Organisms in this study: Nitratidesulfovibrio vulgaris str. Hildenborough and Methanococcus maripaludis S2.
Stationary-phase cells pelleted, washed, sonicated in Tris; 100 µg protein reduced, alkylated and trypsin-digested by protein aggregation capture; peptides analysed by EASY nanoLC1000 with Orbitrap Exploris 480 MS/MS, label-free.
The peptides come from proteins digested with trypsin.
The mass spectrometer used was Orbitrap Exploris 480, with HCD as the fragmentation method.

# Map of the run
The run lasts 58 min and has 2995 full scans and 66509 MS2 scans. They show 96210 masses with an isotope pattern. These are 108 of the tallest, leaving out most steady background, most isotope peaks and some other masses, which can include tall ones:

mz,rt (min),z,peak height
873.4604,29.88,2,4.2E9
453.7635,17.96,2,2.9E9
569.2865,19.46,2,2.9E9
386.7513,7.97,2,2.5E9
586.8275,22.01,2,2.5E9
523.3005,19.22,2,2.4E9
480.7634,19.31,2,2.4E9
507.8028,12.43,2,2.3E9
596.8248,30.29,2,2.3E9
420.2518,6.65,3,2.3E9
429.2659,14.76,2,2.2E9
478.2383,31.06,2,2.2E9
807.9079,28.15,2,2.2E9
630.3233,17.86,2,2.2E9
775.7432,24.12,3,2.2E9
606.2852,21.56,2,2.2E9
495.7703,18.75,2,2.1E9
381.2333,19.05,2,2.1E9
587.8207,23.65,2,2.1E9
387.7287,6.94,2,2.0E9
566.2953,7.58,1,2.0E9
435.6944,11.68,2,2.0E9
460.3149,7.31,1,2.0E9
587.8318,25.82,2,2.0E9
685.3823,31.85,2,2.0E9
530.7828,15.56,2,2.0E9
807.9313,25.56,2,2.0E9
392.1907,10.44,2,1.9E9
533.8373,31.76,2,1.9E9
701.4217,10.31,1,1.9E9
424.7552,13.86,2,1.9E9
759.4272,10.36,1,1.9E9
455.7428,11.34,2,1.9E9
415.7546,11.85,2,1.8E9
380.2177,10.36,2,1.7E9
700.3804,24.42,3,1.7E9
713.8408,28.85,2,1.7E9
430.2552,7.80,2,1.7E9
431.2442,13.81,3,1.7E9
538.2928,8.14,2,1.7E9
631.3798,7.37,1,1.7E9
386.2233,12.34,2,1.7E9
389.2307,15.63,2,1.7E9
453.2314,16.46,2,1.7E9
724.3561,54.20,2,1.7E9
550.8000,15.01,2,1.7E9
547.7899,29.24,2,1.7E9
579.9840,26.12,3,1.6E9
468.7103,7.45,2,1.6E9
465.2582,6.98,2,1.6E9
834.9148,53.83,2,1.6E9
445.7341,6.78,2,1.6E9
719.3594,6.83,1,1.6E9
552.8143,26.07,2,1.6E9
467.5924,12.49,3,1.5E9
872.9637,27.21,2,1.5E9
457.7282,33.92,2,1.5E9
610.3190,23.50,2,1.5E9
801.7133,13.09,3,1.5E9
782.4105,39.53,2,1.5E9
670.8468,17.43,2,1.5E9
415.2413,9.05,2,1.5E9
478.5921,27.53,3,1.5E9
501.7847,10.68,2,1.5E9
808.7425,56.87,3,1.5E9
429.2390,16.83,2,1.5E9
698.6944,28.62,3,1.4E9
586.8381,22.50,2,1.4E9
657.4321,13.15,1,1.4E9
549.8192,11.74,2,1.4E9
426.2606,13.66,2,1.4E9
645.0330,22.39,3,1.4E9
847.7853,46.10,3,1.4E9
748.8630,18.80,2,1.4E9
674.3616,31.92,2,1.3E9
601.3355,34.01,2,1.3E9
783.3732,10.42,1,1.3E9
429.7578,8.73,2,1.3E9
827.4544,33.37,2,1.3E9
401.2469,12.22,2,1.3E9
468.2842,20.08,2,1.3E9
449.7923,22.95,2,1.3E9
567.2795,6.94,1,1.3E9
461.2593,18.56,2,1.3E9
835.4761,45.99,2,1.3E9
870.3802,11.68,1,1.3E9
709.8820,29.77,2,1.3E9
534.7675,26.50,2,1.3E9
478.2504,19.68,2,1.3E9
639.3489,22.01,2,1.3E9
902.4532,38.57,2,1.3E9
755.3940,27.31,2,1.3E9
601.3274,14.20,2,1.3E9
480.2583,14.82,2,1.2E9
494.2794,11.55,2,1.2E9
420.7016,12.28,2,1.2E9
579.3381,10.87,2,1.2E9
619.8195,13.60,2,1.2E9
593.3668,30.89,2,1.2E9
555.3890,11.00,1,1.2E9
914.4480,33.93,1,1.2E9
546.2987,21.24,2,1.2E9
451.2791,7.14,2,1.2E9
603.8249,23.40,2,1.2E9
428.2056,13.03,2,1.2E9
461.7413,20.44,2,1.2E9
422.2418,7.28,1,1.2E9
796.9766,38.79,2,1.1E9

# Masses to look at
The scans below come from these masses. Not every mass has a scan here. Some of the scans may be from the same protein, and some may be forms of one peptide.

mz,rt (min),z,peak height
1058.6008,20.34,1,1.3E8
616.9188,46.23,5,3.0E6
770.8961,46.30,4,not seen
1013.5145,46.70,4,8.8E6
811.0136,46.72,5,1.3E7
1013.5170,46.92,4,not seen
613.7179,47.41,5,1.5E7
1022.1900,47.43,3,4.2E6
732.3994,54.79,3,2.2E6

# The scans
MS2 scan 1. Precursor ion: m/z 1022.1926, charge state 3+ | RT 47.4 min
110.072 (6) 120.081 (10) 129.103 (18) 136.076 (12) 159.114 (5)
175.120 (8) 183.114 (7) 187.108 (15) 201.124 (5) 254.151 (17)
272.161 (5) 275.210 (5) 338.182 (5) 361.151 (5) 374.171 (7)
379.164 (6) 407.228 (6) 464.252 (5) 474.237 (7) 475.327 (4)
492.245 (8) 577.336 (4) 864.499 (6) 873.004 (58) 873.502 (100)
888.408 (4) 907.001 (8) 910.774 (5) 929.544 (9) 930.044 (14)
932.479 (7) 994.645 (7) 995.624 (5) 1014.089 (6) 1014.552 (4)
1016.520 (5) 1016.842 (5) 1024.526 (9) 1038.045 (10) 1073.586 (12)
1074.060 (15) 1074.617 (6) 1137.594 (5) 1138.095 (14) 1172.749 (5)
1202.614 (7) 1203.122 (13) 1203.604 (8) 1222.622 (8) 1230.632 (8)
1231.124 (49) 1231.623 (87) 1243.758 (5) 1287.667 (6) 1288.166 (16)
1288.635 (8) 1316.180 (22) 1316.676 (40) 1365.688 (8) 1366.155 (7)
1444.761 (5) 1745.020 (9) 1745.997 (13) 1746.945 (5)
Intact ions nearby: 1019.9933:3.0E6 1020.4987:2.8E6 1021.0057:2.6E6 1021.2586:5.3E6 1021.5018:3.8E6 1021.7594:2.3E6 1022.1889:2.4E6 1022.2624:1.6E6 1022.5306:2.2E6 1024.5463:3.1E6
Annotation: y1+ +R (175.120) | y8+ (888.408) | y21++ (1137.594) | y23++ +GE (1230.632) | b2+ +LS (201.124) | b3+ +A (272.161) | b5+ +YG (492.245) | y3-NH3+ (374.171) | b2-H2O+ (183.114) | b3-H2O+ (254.151) | b5-H2O+ (474.237) | a5+ (464.252) | prec-NH3+++ (1016.520) | imm H (110.072) | imm F (120.081) | imm Y (136.076)
Hits:
1. LSAYGIGEEAFDAIIAGLKEKGHTAMSER (confidence 0.90)
Protein: Alcohol dehydrogenase, iron-containing (DVU_2201, Q729Z6, Nitratidesulfovibrio vulgaris)

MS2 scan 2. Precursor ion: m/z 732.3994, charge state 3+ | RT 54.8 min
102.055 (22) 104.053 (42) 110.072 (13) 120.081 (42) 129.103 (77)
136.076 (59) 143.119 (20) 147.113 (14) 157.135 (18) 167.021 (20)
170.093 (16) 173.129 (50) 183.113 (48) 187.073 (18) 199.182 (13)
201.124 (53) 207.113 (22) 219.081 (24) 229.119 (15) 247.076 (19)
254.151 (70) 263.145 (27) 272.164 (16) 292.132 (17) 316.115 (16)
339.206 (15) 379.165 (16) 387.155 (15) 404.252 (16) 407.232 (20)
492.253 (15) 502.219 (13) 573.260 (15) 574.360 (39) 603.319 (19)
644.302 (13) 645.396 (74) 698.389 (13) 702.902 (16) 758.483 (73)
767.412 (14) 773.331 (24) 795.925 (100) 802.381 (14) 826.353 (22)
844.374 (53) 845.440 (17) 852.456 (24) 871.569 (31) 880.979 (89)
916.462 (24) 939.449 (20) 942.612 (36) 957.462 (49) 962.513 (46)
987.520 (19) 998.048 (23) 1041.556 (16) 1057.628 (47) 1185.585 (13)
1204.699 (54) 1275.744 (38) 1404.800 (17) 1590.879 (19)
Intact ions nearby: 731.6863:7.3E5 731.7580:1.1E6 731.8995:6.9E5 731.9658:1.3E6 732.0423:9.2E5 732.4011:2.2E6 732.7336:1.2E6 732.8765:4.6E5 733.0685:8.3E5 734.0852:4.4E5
Compared with scan 1, this peptide measures about 869.38 Da lighter. The peaks in common include scan 1's b2+, b3+ and b5+. Moved by the same mass, divided by the ion's charge: scan 1's y21++ to 702.902 (y13++ here), y23++ to 795.925 (y15++ here).
Annotation: y1+ +K (147.113) | y3+ +KE (404.252) | y5+ +GL (574.360) | y6+ +A (645.396) | y7+ +I (758.483) | y8+ +I (871.569) | y9+ +A (942.612) | y10+ +D (1057.628) | y11+ +F (1204.699) | y12+ +A (1275.744) | y13+ +E (1404.800) | y13++ (702.902) | y14++ +E (767.412) | y15++ +G (795.925) | y16++ +I (852.456) | y17++ +G (880.979) | y18++ +Y (962.513) | y19++ +A (998.048) | y20++ +S (1041.556) | b2+ +LS (201.124) | b3+ +A (272.164) | b5+ +YG (492.253) | y1-H2O+ (129.103) | b2-H2O+ (183.113) | b3-H2O+ (254.151) | a2+ (173.129) | int(GE) (187.073) | int(AYG) (292.132) | int(GEE) (316.115) | int(SAYG) (379.165) | int(GEEA) (387.155) | imm E (102.055) | imm F (120.081) | imm Y (136.076)
Hits:
1. LSAYGIGEEAFDAIIAGLKEK (confidence 0.99)
Protein: Alcohol dehydrogenase, iron-containing (DVU_2201, Q729Z6, Nitratidesulfovibrio vulgaris)

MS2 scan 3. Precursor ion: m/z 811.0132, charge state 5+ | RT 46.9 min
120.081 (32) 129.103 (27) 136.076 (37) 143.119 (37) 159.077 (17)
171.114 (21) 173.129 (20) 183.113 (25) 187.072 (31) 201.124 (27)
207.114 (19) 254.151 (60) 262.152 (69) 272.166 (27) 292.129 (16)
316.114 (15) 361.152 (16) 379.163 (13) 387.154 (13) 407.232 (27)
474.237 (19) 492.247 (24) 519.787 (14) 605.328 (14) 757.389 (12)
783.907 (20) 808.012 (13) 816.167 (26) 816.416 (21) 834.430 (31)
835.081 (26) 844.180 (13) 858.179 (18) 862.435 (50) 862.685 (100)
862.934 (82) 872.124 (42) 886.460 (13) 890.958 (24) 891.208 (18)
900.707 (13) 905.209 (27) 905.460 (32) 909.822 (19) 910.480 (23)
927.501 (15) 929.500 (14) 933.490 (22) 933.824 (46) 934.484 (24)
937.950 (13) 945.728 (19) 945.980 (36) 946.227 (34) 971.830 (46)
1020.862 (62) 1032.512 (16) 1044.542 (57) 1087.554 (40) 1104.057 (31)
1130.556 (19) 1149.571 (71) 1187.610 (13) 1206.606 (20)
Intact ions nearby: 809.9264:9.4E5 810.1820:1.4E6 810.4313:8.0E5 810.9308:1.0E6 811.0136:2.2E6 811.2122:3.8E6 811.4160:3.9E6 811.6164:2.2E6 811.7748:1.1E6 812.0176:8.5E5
Relative to scan 1, this peptide measures about 986.47 Da heavier. Shared peaks include scan 1's b2+, b3+ and b5+.
Annotation: y2+ +SR (262.152) | y17++ (937.950) | y20++ +KEK (1130.556) | y23+++ +AGL (834.430) | y24+++ +I (872.124) | y25+++ +I (909.822) | y26+++ +A (933.490) | y27+++ +D (971.830) | y28+++ +F (1020.862) | y29+++ +A (1044.542) | y30+++ +E (1087.554) | y32+++ +GE (1149.571) | b2+ +LS (201.124) | b3+ +A (272.166) | b5+ +YG (492.247) | b6+ +I (605.328) | y7-NH3+ (816.416) | y22-H2O++ (1206.606) | b2-H2O+ (183.113) | b3-H2O+ (254.151) | b5-H2O+ (474.237) | a2+ (173.129) | int(GI-CO) (143.119) | int(SA) (159.077) | int(GI) (171.114) | int(GE) (187.072) | int(AYG) (292.129) | int(GEE) (316.114) | int(SAYG) (379.163) | int(GEEA) (387.154) | imm F (120.081) | imm Y (136.076) | y26+++ isotope (933.824)
Hits:
1. LSAYGIGEEAFDAIIAGLKEKGHTAMSERGDLTLEDSR (confidence 0.90)
Protein: Alcohol dehydrogenase, iron-containing (DVU_2201, Q729Z6, Nitratidesulfovibrio vulgaris)

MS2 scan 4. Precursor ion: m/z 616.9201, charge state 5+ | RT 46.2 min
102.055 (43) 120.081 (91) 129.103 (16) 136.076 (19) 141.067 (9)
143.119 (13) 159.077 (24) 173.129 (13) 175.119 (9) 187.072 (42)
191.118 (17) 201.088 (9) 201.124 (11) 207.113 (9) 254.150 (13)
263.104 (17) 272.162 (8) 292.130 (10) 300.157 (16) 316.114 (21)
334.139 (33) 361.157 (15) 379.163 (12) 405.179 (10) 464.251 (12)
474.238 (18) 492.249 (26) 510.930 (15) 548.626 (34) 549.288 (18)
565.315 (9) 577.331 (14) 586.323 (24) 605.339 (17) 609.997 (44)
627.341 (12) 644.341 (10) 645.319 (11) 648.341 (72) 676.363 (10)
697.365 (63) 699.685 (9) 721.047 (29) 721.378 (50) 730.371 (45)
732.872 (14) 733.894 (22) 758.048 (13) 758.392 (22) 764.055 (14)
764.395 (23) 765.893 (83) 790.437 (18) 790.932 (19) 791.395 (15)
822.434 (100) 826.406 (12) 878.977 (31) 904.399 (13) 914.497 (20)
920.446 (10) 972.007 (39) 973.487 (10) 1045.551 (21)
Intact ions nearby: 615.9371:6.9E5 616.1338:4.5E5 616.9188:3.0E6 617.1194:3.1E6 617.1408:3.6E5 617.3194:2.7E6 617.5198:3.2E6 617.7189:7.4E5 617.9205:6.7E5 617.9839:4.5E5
Relative to scan 1, this peptide measures about 16.01 Da heavier. Recurring here: scan 1's b2+, b3+, b5+ and y1+. Shifted by that mass: that scan's y8+ to 904.399.
Annotation: y1+ +R (175.119) | y8+ (904.399) | y11++ +KEK (645.319) | y13++ +GL (730.371) | y14++ +A (765.893) | y14+++ (510.930) | y15++ +I (822.434) | y15+++ (548.626) | y16++ +I (878.977) | y16+++ (586.323) | y17++ +A (914.497) | y17+++ (609.997) | y18++ +D (972.007) | y18+++ (648.341) | y19++ +F (1045.551) | y19+++ (697.365) | y20+++ +A (721.047) | y21+++ +E (764.055) | b2+ +LS (201.124) | b3+ +A (272.162) | b5+ +YG (492.249) | b6+ +I (605.339) | b8+ +GE (791.395) | b9+ +E (920.446) | y13-H2O++ (721.378) | y14-CH4SO++ (733.894) | y15-CH4SO++ (790.437) | b3-H2O+ (254.150) | b5-H2O+ (474.238) | b7-H2O+ (644.341) | a2+ (173.129) | a5+ (464.251) | int(SA-H2O) (141.067) | int(SA) (159.077) | int(GE) (187.072) | int(EA) (201.088) | int(FD) (263.104) | int(AYG) (292.130) | int(IGE) (300.157) | int(GEE) (316.114) | int(AFD) (334.139) | int(SAYG) (379.163) | int(AFDA) (405.179) | imm E (102.055) | imm F (120.081) | imm Y (136.076) | y21+++ isotope (764.395) | y15-CH4SO++ isotope (790.932)
Hits:
1. LSAYGIGEEAFDAIIAGLKEKGHTAM(+15.99)SER (confidence 0.99)
Protein: Alcohol dehydrogenase, iron-containing (DVU_2201, Q729Z6, Nitratidesulfovibrio vulgaris)

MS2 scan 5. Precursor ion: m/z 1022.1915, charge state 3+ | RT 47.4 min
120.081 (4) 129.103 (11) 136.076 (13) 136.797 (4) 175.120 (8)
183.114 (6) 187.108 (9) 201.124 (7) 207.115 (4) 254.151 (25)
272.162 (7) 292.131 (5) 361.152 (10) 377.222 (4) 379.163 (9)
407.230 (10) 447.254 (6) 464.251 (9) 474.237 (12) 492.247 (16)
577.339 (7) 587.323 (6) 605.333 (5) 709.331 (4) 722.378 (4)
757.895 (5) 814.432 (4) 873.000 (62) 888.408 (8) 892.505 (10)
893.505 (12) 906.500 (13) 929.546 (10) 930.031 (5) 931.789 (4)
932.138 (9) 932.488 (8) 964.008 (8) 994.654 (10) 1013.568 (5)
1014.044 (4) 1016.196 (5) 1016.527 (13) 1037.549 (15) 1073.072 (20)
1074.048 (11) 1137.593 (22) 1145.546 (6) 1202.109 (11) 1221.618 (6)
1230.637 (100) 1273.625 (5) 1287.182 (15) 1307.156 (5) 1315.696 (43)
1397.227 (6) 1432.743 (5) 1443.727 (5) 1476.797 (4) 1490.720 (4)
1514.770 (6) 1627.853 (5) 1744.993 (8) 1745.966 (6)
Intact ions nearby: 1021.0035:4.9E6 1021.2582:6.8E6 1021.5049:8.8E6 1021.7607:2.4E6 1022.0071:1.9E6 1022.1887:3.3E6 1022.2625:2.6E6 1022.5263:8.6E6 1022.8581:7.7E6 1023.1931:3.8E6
Same precursor as scan 1 and at about the same time. Recurring here: scan 1's b2+, b3+, b5+, y1+, y8+, y21++ and y23++.
Annotation: y1+ +R (175.120) | y8+ (888.408) | y10+ +EK (1145.546) | y11+ +K (1273.625) | y13+ +GL (1443.727) | y13++ (722.378) | y14+ +A (1514.770) | y14++ (757.895) | y15+ +I (1627.853) | y15++ (814.432) | y17++ +AI (906.500) | y18++ +D (964.008) | y19++ +F (1037.549) | y20++ +A (1073.072) | y21++ +E (1137.593) | y22++ +E (1202.109) | y23++ +G (1230.637) | y24++ +I (1287.182) | y25++ +G (1315.696) | y26++ +Y (1397.227) | y27++ +A (1432.743) | b2+ +LS (201.124) | b3+ +A (272.162) | b5+ +YG (492.247) | b6+ +I (605.333) | y23-H2O++ (1221.618) | y25-NH3++ (1307.156) | b2-H2O+ (183.114) | b3-H2O+ (254.151) | b5-H2O+ (474.237) | b6-H2O+ (587.323) | a5+ (464.251) | a6+ (577.339) | prec-H2O+++ (1016.196) | prec-NH3+++ (1016.527) | int(AYG) (292.131) | int(SAYG) (379.163) | imm F (120.081) | imm Y (136.076)
Hits:
1. LSAYGIGEEAFDAIIAGLKEKGHTAMSER (confidence 0.99)
Protein: Alcohol dehydrogenase, iron-containing (DVU_2201, Q729Z6, Nitratidesulfovibrio vulgaris)

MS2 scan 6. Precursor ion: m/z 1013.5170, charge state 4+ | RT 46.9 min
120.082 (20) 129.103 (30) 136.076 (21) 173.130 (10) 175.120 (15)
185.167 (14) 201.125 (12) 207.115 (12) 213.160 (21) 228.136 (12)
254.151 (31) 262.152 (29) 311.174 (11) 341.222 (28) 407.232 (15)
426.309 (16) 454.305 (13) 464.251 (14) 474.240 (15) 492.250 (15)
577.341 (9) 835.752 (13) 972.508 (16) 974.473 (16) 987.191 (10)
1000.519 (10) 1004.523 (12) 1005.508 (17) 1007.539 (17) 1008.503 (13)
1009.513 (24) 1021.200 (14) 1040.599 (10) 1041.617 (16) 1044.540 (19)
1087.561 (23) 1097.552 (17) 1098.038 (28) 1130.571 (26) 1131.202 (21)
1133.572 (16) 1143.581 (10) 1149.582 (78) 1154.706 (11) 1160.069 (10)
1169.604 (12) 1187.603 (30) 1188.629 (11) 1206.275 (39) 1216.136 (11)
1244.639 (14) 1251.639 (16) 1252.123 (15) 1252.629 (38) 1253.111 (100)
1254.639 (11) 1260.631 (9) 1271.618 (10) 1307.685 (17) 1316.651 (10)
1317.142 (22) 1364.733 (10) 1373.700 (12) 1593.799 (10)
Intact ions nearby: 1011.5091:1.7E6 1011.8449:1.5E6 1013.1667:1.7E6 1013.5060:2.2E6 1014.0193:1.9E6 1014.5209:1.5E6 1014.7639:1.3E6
The same neutral mass as scan 3, at another charge and at about the same time. Recurring here: that scan's b2+, b5+, y2+, y20++, y29+++, y30+++ and y32+++.
Annotation: y1+ +R (175.120) | y2+ +S (262.152) | y9+ (1005.508) | y20++ (1130.571) | y24++ (1307.685) | y29+++ (1044.540) | y30+++ +E (1087.561) | y32+++ +GE (1149.582) | y34+++ +GI (1206.275) | y35+++ +Y (1260.631) | b2+ +LS (201.125) | b5+ +AYG (492.250) | y10-H2O+ (1143.581) | b3-H2O+ (254.151) | b5-H2O+ (474.240) | a2+ (173.130) | a5+ (464.251) | int(GIG) (228.136) | imm F (120.082) | imm Y (136.076)
Hits:
1. LSAYGIGEEAFDAIIAGLKEKGHTAMSERGDLTLEDSR (confidence 0.90)
Protein: Alcohol dehydrogenase, iron-containing (DVU_2201, Q729Z6, Nitratidesulfovibrio vulgaris)

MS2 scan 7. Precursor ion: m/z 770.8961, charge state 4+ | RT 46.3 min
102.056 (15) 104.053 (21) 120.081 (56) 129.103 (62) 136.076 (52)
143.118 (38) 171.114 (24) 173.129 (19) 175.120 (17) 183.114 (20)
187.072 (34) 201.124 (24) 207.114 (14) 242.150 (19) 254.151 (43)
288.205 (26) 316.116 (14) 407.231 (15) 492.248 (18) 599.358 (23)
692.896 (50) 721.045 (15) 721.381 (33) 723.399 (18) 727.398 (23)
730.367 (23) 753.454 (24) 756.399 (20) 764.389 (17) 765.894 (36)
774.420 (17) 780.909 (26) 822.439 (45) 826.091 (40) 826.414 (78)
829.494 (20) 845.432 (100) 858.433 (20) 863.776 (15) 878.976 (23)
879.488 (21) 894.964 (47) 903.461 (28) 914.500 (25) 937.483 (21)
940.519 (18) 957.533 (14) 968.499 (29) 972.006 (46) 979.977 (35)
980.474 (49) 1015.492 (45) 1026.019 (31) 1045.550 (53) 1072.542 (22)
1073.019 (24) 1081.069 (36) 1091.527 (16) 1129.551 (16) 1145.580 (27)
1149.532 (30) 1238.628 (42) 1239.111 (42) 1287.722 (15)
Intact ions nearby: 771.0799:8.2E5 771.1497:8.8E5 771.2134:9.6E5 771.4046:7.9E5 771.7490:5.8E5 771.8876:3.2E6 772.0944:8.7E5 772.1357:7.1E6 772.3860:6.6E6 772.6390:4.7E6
The same neutral mass as scan 4, in a different charge state and at about the same time. Recurring here: that scan's y13++, y14++, y15++, y16++, y17++, y18++, y19++ and y20+++.
Annotation: y1+ +R (175.120) | y13++ (730.367) | y14++ +A (765.894) | y15++ +I (822.439) | y16++ +I (878.976) | y17++ +A (914.500) | y18++ +D (972.006) | y19++ +F (1045.550) | y20++ +A (1081.069) | y20+++ (721.045) | y21++ +E (1145.580) | y23++ +GE (1238.628) | y23+++ (826.091) | y24+++ +I (863.776) | b2+ +LS (201.124) | b5+ +AYG (492.248) | y9-CH4SO+ (968.499) | y13-H2O++ (721.381) | y20-NH3++ (1072.542) | b2-H2O+ (183.114) | b3-H2O+ (254.151) | a2+ (173.129) | int(IAG) (242.150) | int(GEE) (316.116) | imm E (102.056) | imm M (104.053) | imm F (120.081) | imm Y (136.076)
Hits:
1. LSAYGIGEEAFDAIIAGLKEKGHTAM(+15.99)SER (confidence 0.90)
Protein: Alcohol dehydrogenase, iron-containing (DVU_2201, Q729Z6, Nitratidesulfovibrio vulgaris)
Likely also present: TVHPPLEEMDFVEDYARDLVEPLNGAK, 4+, precursor 771.88. Ions: y6+ (599.358) | b7+ (774.420) | b8+ (903.461) | b10+ (1149.532)

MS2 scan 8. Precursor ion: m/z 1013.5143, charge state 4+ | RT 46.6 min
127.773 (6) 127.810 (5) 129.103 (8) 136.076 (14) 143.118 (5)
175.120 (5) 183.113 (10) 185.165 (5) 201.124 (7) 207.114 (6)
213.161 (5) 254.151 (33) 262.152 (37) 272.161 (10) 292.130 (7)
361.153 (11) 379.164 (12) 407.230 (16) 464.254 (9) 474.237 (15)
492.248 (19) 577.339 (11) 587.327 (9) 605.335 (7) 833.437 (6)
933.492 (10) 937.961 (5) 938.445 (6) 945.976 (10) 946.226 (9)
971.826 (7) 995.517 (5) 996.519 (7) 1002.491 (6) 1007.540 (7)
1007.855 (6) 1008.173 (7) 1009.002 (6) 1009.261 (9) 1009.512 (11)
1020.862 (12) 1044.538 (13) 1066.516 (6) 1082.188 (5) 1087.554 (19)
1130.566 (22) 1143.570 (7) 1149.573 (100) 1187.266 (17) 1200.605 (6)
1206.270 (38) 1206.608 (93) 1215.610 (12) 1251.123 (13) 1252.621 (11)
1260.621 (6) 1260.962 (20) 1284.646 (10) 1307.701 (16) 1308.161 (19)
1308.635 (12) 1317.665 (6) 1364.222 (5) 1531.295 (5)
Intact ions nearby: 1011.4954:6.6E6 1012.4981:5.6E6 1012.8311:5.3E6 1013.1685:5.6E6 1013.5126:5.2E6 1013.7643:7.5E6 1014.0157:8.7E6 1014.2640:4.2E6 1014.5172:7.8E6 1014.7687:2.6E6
Same neutral mass as scan 3, at another charge and at about the same time. The peaks in common include scan 3's y2+, y20++, y26+++, y27+++, y28+++, y29+++, y30+++ and y32+++.
Annotation: y1+ +R (175.120) | y2+ +S (262.152) | y7+ (833.437) | y19++ (1066.516) | y20++ +K (1130.566) | y22++ +GL (1215.610) | y23++ +A (1251.123) | y25++ +II (1364.222) | y26+++ +A (933.492) | y27+++ +D (971.826) | y28+++ +F (1020.862) | y29+++ +A (1044.538) | y30+++ +E (1087.554) | y32+++ +GE (1149.573) | y33+++ +I (1187.266) | y34+++ +G (1206.270) | y35+++ +Y (1260.621) | b2+ +LS (201.124) | b3+ +A (272.161) | b5+ +YG (492.248) | b6+ +I (605.335) | y10-H2O+ (1143.570) | y22-H2O++ (1206.608) | b2-H2O+ (183.113) | b3-H2O+ (254.151) | b5-H2O+ (474.237) | b6-H2O+ (587.327) | a5+ (464.254) | a6+ (577.339) | prec-H2O++++ (1009.002) | prec-NH3++++ (1009.261) | int(AYG) (292.130) | int(SAYG) (379.164) | imm Y (136.076) | prec-NH3++++ isotope (1009.512) | y35+++ isotope (1260.962)
Hits:
1. LSAYGIGEEAFDAIIAGLKEKGHTAMSERGDLTLEDSR (confidence 0.90)
Protein: Alcohol dehydrogenase, iron-containing (DVU_2201, Q729Z6, Nitratidesulfovibrio vulgaris)

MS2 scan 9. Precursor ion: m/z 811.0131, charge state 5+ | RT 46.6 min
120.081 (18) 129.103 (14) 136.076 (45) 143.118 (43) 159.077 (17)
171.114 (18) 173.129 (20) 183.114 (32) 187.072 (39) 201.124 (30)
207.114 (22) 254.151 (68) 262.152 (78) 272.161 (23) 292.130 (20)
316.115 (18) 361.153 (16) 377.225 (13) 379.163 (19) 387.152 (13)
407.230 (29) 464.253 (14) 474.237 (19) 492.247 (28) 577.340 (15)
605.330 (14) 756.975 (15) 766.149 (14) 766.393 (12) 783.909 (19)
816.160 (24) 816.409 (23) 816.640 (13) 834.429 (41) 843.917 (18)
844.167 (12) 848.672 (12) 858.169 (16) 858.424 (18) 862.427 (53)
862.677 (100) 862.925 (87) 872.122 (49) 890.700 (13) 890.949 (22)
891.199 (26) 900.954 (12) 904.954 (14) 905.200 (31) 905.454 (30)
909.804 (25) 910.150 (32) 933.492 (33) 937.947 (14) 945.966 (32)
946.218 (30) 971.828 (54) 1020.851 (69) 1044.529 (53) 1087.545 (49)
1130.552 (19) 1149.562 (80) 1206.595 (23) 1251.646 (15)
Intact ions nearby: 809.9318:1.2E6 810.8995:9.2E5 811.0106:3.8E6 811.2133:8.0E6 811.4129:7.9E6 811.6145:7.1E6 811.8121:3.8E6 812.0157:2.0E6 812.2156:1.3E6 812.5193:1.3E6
Same precursor as scan 3 and at about the same time. The peaks in common include scan 3's y24+++, y25+++, y26+++, y27+++, y28+++, y29+++, y30+++ and y32+++.
Annotation: y2+ +SR (262.152) | y17++ (937.947) | y20++ +KEK (1130.552) | y23+++ +AGL (834.429) | y24+++ +I (872.122) | y25+++ +I (909.804) | y26+++ +A (933.492) | y27+++ +D (971.828) | y28+++ +F (1020.851) | y29+++ +A (1044.529) | y30+++ +E (1087.545) | y32+++ +GE (1149.562) | b2+ +LS (201.124) | b3+ +A (272.161) | b5+ +YG (492.247) | b6+ +I (605.330) | y7-NH3+ (816.409) | y22-H2O++ (1206.595) | b2-H2O+ (183.114) | b3-H2O+ (254.151) | b5-H2O+ (474.237) | a2+ (173.129) | a5+ (464.253) | a6+ (577.340) | int(GI-CO) (143.118) | int(SA) (159.077) | int(GI) (171.114) | int(GE) (187.072) | int(AYG) (292.130) | int(GEE) (316.115) | int(SAYG) (379.163) | int(GEEA) (387.152) | imm F (120.081) | imm Y (136.076)
Hits:
1. LSAYGIGEEAFDAIIAGLKEKGHTAMSERGDLTLEDSR (confidence 0.90)
Protein: Alcohol dehydrogenase, iron-containing (DVU_2201, Q729Z6, Nitratidesulfovibrio vulgaris)

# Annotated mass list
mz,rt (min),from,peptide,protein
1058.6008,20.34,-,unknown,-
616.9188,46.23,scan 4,LSAYGIGEEAFDAIIAGLKEKGHTAM(+15.99)SER,"Alcohol dehydrogenase, iron-containing (Q729Z6)"
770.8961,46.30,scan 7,LSAYGIGEEAFDAIIAGLKEKGHTAM(+15.99)SER,"Alcohol dehydrogenase, iron-containing (Q729Z6)"
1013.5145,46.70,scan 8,LSAYGIGEEAFDAIIAGLKEKGHTAMSERGDLTLEDSR,"Alcohol dehydrogenase, iron-containing (Q729Z6)"
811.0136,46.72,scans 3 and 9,LSAYGIGEEAFDAIIAGLKEKGHTAMSERGDLTLEDSR,"Alcohol dehydrogenase, iron-containing (Q729Z6)"
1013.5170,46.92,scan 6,LSAYGIGEEAFDAIIAGLKEKGHTAMSERGDLTLEDSR,"Alcohol dehydrogenase, iron-containing (Q729Z6)"
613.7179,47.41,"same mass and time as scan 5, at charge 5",LSAYGIGEEAFDAIIAGLKEKGHTAMSER,"Alcohol dehydrogenase, iron-containing (Q729Z6)"
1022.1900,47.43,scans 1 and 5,LSAYGIGEEAFDAIIAGLKEKGHTAMSER,"Alcohol dehydrogenase, iron-containing (Q729Z6)"
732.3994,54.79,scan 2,LSAYGIGEEAFDAIIAGLKEK,"Alcohol dehydrogenase, iron-containing (Q729Z6)"

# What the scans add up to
- Scans 1, 2, 3, 4, 5, 6, 7, 8 and 9: 3 peptides of Alcohol dehydrogenase, iron-containing (DVU_2201, Q729Z6, Nitratidesulfovibrio vulgaris). These scans cover residues 341-378 of its 385 residues.